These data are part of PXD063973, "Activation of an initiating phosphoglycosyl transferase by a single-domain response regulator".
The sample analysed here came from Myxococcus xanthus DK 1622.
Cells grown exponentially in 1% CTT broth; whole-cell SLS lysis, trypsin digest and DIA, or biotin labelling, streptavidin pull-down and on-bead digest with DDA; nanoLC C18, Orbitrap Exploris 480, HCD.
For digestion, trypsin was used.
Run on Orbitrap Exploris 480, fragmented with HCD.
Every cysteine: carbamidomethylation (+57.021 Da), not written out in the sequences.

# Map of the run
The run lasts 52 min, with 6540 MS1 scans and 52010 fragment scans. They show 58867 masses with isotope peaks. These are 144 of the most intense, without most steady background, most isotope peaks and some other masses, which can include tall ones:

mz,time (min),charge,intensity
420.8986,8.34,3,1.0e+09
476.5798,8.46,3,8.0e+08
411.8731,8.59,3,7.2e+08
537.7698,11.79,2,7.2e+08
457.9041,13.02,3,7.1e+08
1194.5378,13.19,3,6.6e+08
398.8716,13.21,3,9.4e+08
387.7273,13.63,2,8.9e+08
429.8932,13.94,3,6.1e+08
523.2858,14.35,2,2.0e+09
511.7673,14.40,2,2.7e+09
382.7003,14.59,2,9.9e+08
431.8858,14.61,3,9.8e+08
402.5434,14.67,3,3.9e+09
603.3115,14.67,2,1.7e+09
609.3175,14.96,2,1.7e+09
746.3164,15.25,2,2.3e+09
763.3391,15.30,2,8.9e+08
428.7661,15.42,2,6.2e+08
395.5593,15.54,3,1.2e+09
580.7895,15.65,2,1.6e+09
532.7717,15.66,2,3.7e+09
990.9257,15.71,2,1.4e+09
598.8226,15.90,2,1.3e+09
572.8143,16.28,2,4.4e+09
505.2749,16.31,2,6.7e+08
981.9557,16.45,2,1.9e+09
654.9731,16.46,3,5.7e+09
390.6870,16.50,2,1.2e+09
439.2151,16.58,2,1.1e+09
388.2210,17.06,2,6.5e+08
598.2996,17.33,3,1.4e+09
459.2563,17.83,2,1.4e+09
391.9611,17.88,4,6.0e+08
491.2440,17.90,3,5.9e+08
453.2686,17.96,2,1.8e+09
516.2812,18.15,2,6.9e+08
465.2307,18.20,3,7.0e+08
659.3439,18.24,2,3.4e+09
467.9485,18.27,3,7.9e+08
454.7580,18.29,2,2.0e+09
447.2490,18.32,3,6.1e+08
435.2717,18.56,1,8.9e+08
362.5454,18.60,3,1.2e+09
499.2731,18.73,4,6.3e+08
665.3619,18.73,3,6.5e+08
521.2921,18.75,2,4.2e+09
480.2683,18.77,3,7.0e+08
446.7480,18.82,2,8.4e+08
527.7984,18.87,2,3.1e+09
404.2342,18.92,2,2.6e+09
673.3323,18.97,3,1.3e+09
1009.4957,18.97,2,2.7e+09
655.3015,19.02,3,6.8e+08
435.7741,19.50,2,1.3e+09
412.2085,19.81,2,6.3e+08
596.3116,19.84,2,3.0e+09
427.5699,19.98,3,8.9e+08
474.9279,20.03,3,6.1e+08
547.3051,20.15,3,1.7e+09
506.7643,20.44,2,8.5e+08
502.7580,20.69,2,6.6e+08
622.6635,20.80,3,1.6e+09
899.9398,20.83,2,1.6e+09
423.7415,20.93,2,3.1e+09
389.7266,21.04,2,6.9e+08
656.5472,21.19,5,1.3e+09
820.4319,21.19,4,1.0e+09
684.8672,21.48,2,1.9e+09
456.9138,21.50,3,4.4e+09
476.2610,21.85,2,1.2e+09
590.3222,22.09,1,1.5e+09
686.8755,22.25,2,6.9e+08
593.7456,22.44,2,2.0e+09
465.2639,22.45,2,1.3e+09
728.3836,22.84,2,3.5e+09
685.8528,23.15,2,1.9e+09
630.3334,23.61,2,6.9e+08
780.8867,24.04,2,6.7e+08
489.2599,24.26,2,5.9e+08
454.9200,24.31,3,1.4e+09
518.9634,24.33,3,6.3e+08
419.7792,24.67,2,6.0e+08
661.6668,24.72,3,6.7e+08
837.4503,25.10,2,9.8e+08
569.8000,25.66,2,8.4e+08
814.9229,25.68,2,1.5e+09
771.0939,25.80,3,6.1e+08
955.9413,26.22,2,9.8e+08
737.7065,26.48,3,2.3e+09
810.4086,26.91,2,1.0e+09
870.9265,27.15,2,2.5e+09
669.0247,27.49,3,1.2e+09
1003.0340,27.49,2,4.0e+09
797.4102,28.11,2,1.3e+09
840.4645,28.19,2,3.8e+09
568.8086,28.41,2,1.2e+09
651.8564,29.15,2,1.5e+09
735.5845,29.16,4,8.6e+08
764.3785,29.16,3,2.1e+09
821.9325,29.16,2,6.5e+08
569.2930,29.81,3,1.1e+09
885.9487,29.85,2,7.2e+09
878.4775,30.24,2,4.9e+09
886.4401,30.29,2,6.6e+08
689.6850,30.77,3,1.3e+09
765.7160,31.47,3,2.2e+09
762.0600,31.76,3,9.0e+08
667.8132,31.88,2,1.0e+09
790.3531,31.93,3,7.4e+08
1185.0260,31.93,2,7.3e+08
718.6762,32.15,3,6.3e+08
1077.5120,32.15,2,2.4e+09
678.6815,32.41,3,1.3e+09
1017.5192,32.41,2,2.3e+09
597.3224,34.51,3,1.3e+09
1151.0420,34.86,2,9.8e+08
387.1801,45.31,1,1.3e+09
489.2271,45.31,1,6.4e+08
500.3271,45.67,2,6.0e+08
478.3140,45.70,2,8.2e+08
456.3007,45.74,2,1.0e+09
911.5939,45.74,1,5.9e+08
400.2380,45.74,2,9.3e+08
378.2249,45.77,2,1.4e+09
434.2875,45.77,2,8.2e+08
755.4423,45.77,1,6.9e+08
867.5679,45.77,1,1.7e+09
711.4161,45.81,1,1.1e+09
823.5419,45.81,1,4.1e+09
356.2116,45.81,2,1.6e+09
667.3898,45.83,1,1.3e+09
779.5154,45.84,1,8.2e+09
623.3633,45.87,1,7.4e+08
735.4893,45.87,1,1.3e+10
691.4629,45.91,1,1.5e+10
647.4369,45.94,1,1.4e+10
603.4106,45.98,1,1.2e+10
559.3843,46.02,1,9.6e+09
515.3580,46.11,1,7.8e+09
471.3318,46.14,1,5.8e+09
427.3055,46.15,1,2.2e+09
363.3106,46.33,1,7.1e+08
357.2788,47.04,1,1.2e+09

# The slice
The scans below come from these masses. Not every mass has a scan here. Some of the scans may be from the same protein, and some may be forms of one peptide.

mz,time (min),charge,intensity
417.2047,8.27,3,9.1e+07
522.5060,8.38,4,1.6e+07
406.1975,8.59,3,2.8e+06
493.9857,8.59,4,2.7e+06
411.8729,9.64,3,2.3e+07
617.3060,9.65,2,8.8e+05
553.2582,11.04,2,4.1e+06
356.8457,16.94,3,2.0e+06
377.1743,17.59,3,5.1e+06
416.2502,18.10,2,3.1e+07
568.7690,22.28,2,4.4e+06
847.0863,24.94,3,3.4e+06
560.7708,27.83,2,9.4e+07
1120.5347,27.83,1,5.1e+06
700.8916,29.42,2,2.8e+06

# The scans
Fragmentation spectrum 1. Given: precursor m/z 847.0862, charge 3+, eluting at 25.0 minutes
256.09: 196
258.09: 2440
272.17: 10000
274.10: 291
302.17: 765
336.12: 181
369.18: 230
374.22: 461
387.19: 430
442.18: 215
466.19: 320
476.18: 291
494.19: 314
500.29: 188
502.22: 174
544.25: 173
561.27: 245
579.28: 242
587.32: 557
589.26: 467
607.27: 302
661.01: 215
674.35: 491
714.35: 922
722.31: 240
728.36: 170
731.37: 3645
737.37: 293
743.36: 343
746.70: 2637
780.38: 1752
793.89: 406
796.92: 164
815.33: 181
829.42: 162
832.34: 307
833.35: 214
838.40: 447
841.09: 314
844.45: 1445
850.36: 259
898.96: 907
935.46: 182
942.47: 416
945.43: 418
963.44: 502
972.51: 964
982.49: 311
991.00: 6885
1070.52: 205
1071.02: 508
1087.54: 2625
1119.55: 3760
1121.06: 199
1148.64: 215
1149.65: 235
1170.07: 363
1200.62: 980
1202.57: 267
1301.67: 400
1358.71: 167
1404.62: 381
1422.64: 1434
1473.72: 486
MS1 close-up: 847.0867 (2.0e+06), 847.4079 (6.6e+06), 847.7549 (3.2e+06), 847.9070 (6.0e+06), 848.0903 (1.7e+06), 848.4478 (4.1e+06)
Shortlist:
1. SITPCPSPLPTALRDEESVDAQR (confidence 90%)
Source protein: Uncharacterized protein (HNV28_33170, A0A4Y6C410)
Marked peaks:
374.22  y3
793.89  y14^2
898.96  y16^2
942.47  y17^2
991.00  y18^2
1071.02  y19^2
1119.55  y20^2
746.70  y20^3
1170.07  y21^2
780.38  y21^3
302.17  b3
982.49  y18-NH3^2
935.46  b9-H2O
841.09  prec-H2O^3
442.18  int PCPS

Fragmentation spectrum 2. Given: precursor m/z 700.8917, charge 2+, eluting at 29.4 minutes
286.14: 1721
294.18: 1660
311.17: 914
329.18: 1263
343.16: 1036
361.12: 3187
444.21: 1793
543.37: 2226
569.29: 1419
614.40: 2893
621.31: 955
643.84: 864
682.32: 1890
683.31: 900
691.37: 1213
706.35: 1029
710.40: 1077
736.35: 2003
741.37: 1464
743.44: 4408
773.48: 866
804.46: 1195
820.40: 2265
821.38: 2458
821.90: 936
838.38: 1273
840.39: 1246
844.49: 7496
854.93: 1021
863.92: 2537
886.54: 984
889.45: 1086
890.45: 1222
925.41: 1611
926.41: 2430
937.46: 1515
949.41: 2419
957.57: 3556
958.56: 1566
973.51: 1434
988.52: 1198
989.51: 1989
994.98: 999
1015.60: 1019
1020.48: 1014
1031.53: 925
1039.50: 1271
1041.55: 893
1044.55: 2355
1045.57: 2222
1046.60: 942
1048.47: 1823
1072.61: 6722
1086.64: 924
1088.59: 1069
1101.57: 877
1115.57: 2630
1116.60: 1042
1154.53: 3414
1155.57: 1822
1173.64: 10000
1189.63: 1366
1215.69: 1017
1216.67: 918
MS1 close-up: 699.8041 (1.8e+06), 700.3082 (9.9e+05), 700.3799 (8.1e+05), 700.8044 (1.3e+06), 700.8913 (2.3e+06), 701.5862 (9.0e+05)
Shortlist:
1. NLTDLTEAGLVVR (confidence 99%)
Source protein: Transcriptional regulator, Fur family (MXAN_6967, Q1CWZ1)
Marked peaks:
543.37  y5
614.40  y6
743.44  y7
844.49  y8
957.57  y9
1072.61  y10
1173.64  y11
329.18  b3
444.21  b4
311.17  b3-H2O

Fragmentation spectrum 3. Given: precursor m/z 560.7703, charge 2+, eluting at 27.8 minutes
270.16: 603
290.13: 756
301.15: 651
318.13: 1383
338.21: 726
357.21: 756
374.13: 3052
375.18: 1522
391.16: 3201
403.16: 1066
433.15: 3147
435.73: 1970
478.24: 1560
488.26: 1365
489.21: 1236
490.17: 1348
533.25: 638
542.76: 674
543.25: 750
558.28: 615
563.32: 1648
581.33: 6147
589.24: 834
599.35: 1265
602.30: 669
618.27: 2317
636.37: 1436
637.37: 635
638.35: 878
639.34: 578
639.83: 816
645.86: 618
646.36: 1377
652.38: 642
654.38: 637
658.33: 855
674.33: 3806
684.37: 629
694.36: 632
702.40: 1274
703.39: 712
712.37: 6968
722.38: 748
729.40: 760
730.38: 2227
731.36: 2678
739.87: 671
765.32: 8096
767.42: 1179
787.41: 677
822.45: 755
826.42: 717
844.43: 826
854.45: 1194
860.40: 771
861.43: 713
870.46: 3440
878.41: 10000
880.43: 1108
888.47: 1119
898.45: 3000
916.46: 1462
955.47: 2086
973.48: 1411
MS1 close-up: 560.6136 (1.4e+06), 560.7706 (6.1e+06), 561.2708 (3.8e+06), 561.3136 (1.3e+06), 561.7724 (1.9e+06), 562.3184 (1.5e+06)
Shortlist:
1. ELLKDMWGE (confidence 99%)
Source protein: Uncharacterized protein (MXAN_2455, Q1D9J7)
Marked peaks:
391.16  y3
765.32  y6
878.41  y7
599.35  b5
730.38  b6
916.46  b7
973.48  b8
860.40  y7-H2O
338.21  b3-H2O
581.33  b5-H2O
712.37  b6-H2O
898.45  b7-H2O
955.47  b8-H2O
478.24  b8-H2O^2
888.47  a7
290.13  int MW-CO
318.13  int MW
357.21  int LKD
433.15  int DMW
488.26  int LKDM
490.17  int DMWG

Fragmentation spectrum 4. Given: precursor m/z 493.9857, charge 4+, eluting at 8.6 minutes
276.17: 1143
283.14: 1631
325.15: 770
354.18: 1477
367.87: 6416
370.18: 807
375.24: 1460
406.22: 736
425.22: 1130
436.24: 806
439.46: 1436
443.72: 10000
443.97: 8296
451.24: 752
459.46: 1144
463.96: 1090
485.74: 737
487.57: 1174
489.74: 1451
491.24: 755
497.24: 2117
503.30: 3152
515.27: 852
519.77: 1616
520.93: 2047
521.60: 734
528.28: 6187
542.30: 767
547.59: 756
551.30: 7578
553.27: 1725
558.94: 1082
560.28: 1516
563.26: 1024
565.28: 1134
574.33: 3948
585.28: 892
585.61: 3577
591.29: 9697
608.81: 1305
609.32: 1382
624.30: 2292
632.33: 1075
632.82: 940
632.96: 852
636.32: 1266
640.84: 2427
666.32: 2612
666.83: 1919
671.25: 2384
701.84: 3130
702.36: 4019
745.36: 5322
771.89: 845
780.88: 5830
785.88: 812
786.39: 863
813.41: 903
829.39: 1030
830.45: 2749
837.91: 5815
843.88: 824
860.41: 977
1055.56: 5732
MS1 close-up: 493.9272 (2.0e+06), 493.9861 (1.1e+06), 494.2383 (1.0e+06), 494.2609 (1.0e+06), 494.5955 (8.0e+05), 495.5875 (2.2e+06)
Shortlist:
1. SNPNASADDVK(me)SHAESTTK (confidence 75%)
2. SNPNASADD(me)VKSHAESTTK (confidence 10%)
These differ only in where the modification sits.
Source protein: Uncharacterized protein (MXAN_2455, Q1D9J7)
Marked peaks (first sequence):
436.24  y4
565.28  y5
283.14  y5^2
636.32  y6
860.41  y8
551.30  y10^2
367.87  y10^3
608.81  y11^2
406.22  y11^3
666.32  y12^2
701.84  y13^2
745.36  y14^2
497.24  y14^3
780.88  y15^2
520.93  y15^3
837.91  y16^2
558.94  y16^3
591.29  y17^3
443.72  y17^4
542.30  y10-H2O^2
771.89  y15-H2O^2
829.39  y16-NH3^2
489.74  prec-NH3^4
443.97  y17^4 iso1

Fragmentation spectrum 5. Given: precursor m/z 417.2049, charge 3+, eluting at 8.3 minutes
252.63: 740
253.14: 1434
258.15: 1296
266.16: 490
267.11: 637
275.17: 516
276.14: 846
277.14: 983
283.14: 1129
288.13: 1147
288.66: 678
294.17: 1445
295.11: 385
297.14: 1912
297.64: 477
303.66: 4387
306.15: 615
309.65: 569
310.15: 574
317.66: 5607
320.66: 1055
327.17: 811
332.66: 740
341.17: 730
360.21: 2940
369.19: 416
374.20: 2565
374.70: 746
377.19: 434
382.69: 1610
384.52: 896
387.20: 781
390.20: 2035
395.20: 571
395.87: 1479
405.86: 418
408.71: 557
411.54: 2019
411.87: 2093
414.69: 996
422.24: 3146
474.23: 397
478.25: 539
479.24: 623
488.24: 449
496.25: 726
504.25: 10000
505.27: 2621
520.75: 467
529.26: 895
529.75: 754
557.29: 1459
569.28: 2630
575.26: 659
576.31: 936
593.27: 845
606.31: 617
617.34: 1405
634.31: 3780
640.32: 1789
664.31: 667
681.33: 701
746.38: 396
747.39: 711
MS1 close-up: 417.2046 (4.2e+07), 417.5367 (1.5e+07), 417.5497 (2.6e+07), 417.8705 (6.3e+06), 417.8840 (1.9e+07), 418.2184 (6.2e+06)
Shortlist:
1. KHETNAM(ox)FQK (confidence 99%)
Source protein: Uncharacterized protein (MXAN_2455, Q1D9J7)
Marked peaks:
275.17  y2
422.24  y3
569.28  y4
640.32  y5
320.66  y5^2
266.16  b2
395.20  b3
496.25  b4
681.33  b6
341.17  b6^2
414.69  b7^2
258.15  y2-NH3
576.31  y5-CH4SO
288.66  y5-CH4SO^2
377.19  b3-H2O
478.25  b4-H2O
593.27  b5-NH3
297.14  b5-NH3^2
664.31  b6-NH3
332.66  b6-NH3^2
395.87  prec-CH4SO^3
Another precursor seems to contribute: HRPNELSGGQR, 3+, precursor 417.55. Ions: b2 294.17, y5 504.25, b4 505.27, b5 634.31, y7 746.38, b6 747.39

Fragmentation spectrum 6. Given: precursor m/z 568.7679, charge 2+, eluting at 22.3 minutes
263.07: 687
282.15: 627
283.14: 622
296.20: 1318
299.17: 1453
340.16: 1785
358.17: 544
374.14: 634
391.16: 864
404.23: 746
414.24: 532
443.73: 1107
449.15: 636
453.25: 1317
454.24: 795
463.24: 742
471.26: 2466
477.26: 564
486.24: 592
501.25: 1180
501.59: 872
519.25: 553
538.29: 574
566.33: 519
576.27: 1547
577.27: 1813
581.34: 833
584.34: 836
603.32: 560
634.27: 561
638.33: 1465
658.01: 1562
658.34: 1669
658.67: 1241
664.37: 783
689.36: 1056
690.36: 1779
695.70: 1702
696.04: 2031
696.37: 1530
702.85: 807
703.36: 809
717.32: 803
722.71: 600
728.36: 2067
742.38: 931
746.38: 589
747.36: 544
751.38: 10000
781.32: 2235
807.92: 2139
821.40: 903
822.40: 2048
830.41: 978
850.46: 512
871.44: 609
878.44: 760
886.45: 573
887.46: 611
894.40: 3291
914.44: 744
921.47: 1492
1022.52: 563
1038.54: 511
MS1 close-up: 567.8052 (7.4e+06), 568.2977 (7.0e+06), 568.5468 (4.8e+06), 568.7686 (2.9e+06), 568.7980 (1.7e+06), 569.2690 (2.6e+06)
Against scan 3, this peptide measures about 16.00 Da heavier. Shared peaks include that scan's y3. Shifted by that mass: scan 3's b6 to 746.38, y6 to 781.32, y7 to 894.40.
Shortlist:
1. ELLKDM(ox)WGE (confidence 90%)
Source protein: Uncharacterized protein (MXAN_2455, Q1D9J7)
Marked peaks:
391.16  y3
781.32  y6
894.40  y7
746.38  b6
717.32  y6-CH4SO
830.41  y7-CH4SO
581.34  b5-H2O
728.36  b6-H2O
914.44  b7-H2O
486.24  b8-H2O^2

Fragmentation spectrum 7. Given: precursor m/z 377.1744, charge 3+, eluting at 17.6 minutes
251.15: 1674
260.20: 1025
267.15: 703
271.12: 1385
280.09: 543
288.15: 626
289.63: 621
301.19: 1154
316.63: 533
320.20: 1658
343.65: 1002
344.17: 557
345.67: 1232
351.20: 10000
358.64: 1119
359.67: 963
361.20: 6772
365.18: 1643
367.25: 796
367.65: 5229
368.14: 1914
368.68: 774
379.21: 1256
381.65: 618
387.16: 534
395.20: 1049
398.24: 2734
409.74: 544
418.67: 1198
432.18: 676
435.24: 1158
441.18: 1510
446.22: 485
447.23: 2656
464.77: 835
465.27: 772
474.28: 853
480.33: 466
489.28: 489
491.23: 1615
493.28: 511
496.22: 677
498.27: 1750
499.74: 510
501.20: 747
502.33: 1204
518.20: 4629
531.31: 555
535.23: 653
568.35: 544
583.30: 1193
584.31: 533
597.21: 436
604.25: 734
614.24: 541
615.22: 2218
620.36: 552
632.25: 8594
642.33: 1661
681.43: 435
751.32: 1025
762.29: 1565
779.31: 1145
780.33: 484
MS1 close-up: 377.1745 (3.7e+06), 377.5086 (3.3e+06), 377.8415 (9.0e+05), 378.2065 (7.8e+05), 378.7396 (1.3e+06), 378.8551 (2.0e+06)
Shortlist:
1. MRDDNFFGK (confidence 99%)
Source protein: Uncharacterized protein (MXAN_2455, Q1D9J7)
Marked peaks:
351.20  y3
498.27  y4
499.74  y8^2
288.15  b2
518.20  b4
632.25  b5
316.63  b5^2
779.31  b6
491.23  y8-NH3^2
271.12  b2-NH3
614.24  b5-H2O
615.22  b5-NH3
762.29  b6-NH3
381.65  b6-NH3^2
604.25  a5
751.32  a6
387.16  int RDD

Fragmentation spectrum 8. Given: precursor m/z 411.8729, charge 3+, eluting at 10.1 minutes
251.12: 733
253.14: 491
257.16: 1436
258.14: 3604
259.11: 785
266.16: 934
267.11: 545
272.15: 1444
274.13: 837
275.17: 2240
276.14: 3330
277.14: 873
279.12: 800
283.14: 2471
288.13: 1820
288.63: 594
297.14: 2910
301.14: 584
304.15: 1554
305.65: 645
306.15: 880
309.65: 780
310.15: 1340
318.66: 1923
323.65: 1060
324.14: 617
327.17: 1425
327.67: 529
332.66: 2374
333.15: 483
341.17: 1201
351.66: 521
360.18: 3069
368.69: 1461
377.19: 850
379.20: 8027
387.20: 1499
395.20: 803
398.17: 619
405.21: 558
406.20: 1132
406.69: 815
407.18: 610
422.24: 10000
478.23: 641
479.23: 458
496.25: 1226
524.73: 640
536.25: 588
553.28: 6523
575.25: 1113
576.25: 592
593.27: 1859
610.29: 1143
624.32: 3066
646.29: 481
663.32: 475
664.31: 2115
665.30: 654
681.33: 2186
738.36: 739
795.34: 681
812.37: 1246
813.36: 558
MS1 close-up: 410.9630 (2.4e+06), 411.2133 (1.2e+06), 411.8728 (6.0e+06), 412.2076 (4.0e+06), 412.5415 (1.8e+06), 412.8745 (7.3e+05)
Against scan 5, this peptide measures about 16.00 Da lighter. The peaks in common include that scan's b2, b3, b4, b6, b6^2, y2 and y3. Moved by the same mass, divided by the ion's charge: that scan's b7^2 to 406.69, y4 to 553.28, y5 to 624.32.
Shortlist:
1. KHETNAMFQK (confidence 99%)
Source protein: Uncharacterized protein (MXAN_2455, Q1D9J7)
Marked peaks:
275.17  y2
422.24  y3
553.28  y4
277.14  y4^2
624.32  y5
738.36  y6
266.16  b2
395.20  b3
496.25  b4
610.29  b5
305.65  b5^2
681.33  b6
341.17  b6^2
812.37  b7
406.69  b7^2
257.16  y2-H2O
258.14  y2-NH3
405.21  y3-NH3
536.25  y4-NH3
304.15  y5-NH3^2
377.19  b3-H2O
478.23  b4-H2O
479.23  b4-NH3
593.27  b5-NH3
297.14  b5-NH3^2
663.32  b6-H2O
664.31  b6-NH3
332.66  b6-NH3^2
795.34  b7-NH3
398.17  b7-NH3^2
406.20  prec-NH3^3
267.11  int HE
276.14  int FQ
407.18  int MFQ

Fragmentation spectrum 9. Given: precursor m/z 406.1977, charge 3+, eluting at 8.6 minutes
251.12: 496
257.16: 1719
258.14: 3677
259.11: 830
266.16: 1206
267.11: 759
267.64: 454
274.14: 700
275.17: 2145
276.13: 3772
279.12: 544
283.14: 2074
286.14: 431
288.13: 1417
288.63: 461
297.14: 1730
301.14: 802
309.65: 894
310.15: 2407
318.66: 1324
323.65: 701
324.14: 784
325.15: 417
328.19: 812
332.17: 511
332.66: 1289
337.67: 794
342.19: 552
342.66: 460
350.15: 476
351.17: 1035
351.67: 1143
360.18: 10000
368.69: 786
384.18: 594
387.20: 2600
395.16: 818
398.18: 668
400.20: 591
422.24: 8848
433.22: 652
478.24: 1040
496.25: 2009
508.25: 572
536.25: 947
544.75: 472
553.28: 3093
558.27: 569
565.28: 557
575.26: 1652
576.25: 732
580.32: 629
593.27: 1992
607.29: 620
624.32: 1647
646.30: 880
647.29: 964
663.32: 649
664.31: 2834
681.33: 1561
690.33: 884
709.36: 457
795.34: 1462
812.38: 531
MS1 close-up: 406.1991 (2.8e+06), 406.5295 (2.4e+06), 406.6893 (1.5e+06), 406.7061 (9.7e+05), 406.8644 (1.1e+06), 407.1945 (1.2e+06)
Against scan 8, the neutral mass is about 17.03 Da lighter. Recurring here: that scan's b2, b4, y2, y3, y4 and y5. Moved by the same mass, divided by the ion's charge: scan 8's b5 to 593.27, b5^2 to 297.14, b6 to 664.31, b6^2 to 332.66, b7 to 795.34.
Shortlist:
1. KHETN(-nh3)AMFQK (confidence 90%)
Source protein: Uncharacterized protein (MXAN_2455, Q1D9J7)
Marked peaks:
275.17  y2
422.24  y3
553.28  y4
624.32  y5
266.16  b2
496.25  b4
593.27  b5
297.14  b5^2
664.31  b6
332.66  b6^2
795.34  b7
398.18  b7^2
257.16  y2-H2O
258.14  y2-NH3
536.25  y4-NH3
607.29  y5-NH3
478.24  b4-H2O
575.26  b5-H2O
288.13  b5-H2O^2
646.30  b6-H2O
647.29  b6-NH3
323.65  b6-H2O^2
324.14  b6-NH3^2
565.28  a5
267.11  int HE
276.13  int FQ

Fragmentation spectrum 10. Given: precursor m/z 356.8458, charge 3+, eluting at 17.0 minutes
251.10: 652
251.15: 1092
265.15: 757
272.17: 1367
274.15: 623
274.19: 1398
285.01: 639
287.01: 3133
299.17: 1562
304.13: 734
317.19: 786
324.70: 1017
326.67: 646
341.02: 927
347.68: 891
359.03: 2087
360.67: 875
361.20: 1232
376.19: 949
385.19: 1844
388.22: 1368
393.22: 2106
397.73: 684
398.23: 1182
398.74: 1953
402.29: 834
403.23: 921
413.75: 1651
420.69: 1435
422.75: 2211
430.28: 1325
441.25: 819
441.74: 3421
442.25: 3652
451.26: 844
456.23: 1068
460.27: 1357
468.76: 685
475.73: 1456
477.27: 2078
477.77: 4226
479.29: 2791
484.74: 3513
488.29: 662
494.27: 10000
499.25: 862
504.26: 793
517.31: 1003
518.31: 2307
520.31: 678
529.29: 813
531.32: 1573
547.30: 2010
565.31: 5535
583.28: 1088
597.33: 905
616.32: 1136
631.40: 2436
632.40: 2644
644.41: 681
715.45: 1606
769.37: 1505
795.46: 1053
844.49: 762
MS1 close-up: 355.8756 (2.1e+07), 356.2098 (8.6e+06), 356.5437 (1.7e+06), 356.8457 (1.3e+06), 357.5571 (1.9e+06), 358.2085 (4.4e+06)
Shortlist:
1. ADLGDHVWR (confidence 90%)
Source protein: Transcriptional regulator, Fur family (MXAN_6967, Q1CWZ1)
Marked peaks:
361.20  y2
460.27  y3
597.33  y4
299.17  y4^2
769.37  y6
385.19  y6^2
441.74  y7^2
499.25  y8^2
347.68  y5-H2O^2
376.19  y6-H2O^2
Another precursor seems to contribute: IIEAIKEVR, 3+, precursor 357.56. Ions: y2 274.19, y3 403.23, y4 531.32, y5 644.41, y6 715.45, y7 844.49

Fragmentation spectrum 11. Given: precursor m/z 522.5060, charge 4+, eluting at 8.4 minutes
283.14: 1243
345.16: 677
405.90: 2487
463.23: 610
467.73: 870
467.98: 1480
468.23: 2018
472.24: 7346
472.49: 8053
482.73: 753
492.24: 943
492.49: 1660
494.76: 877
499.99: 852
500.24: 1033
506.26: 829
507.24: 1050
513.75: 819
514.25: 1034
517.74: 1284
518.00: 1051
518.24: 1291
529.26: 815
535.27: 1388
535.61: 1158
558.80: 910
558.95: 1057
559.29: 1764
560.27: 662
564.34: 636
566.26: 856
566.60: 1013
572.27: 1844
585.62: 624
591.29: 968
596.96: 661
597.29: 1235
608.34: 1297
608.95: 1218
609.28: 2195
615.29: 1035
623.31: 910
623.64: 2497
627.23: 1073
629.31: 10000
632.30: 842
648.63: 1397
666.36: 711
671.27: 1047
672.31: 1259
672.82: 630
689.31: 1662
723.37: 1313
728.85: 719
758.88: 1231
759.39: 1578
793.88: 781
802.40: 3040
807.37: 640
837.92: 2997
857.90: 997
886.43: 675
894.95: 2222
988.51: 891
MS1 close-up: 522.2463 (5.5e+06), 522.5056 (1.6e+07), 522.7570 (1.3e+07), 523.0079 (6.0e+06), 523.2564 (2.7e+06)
Shortlist:
1. SNPNASADDVKSHAESTTKK (confidence 99%)
Source protein: Uncharacterized protein (MXAN_2455, Q1D9J7)
Marked peaks:
564.34  y5
988.51  y9
494.76  y9^2
558.80  y10^2
608.34  y11^2
405.90  y11^3
723.37  y13^2
758.88  y14^2
506.26  y14^3
802.40  y15^2
535.27  y15^3
837.92  y16^2
558.95  y16^3
894.95  y17^2
596.96  y17^3
629.31  y18^3
472.24  y18^4
793.88  y15-NH3^2
886.43  y17-NH3^2
689.31  b14-NH3^2
518.00  prec-H2O^4
518.24  prec-NH3^4
283.14  int PNA
472.49  y18^4 iso1
597.29  y17^3 iso1
759.39  y14^2 iso1

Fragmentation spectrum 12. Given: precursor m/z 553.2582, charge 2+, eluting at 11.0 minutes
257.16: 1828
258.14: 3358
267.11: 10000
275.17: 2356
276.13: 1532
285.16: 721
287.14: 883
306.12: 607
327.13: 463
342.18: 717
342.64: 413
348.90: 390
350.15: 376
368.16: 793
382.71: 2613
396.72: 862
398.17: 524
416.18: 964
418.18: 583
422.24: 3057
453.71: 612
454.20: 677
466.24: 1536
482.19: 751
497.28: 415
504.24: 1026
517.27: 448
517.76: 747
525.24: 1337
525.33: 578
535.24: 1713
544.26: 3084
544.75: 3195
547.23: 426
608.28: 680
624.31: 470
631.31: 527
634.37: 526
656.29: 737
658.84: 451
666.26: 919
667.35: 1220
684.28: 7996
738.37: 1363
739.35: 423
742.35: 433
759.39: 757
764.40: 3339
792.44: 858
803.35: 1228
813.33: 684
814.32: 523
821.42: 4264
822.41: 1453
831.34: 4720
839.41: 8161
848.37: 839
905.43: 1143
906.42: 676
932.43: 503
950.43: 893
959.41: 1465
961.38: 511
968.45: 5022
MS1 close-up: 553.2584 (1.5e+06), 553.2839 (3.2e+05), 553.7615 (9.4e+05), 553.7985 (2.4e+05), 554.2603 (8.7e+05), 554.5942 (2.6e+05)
Compared with scan 8, the neutral mass is about 128.10 Da lighter. The peaks in common include that scan's y2, y3, y5 and y6. Moved by the same mass, divided by the ion's charge: that scan's b3 to 267.11 (b2 here), b4 to 368.16 (b3 here), b5 to 482.19 (b4 here), b7 to 684.28 (b6 here), b7^2 to 342.64 (b6^2 here).
Shortlist:
1. HETNAMFQK (confidence 99%)
Source protein: Uncharacterized protein (MXAN_2455, Q1D9J7)
Marked peaks:
275.17  y2
422.24  y3
624.31  y5
738.37  y6
839.41  y7
968.45  y8
267.11  b2
368.16  b3
482.19  b4
684.28  b6
342.64  b6^2
831.34  b7
416.18  b7^2
959.41  b8
257.16  y2-H2O
258.14  y2-NH3
950.43  y8-H2O
350.15  b3-H2O
666.26  b6-H2O
813.33  b7-H2O
814.32  b7-NH3
656.29  a6
803.35  a7
544.26  prec-H2O^2
544.75  prec-NH3^2
276.13  int FQ
287.14  int TNA

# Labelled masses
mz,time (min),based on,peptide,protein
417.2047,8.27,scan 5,KHETNAM(ox)FQK,Uncharacterized protein (Q1D9J7)
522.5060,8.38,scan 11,SNPNASADDVKSHAESTTKK,Uncharacterized protein (Q1D9J7)
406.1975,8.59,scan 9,KHETN(-nh3)AMFQK,Uncharacterized protein (Q1D9J7)
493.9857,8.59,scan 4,SNPNASADDVK(me)SHAESTTK (site uncertain),Uncharacterized protein (Q1D9J7)
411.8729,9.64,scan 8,KHETNAMFQK,Uncharacterized protein (Q1D9J7)
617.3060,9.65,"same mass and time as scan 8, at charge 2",KHETNAMFQK,Uncharacterized protein (Q1D9J7)
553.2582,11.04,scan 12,HETNAMFQK,Uncharacterized protein (Q1D9J7)
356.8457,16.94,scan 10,ADLGDHVWR,"Transcriptional regulator, Fur family (Q1CWZ1)"
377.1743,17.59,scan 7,MRDDNFFGK,Uncharacterized protein (Q1D9J7)
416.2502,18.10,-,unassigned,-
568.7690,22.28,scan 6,ELLKDM(ox)WGE,Uncharacterized protein (Q1D9J7)
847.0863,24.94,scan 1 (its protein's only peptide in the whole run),SITPCPSPLPTALRDEESVDAQR,Uncharacterized protein (A0A4Y6C410) (rests on one peptide)
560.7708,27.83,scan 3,ELLKDMWGE,Uncharacterized protein (Q1D9J7)
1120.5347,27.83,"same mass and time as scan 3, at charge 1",ELLKDMWGE,Uncharacterized protein (Q1D9J7)
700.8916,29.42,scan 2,NLTDLTEAGLVVR,"Transcriptional regulator, Fur family (Q1CWZ1)"

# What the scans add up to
- Scans 2 and 10: 2 peptides of Transcriptional regulator, Fur family (MXAN_6967, Q1CWZ1). These scans cover residues 66-87 of its 149 residues.
- Scans 3, 4, 5, 6, 7, 8, 9, 11 and 12: 6 peptides of Uncharacterized protein (MXAN_2455, Q1D9J7). These scans cover residues 73-110 and 117-125 of its 125 residues.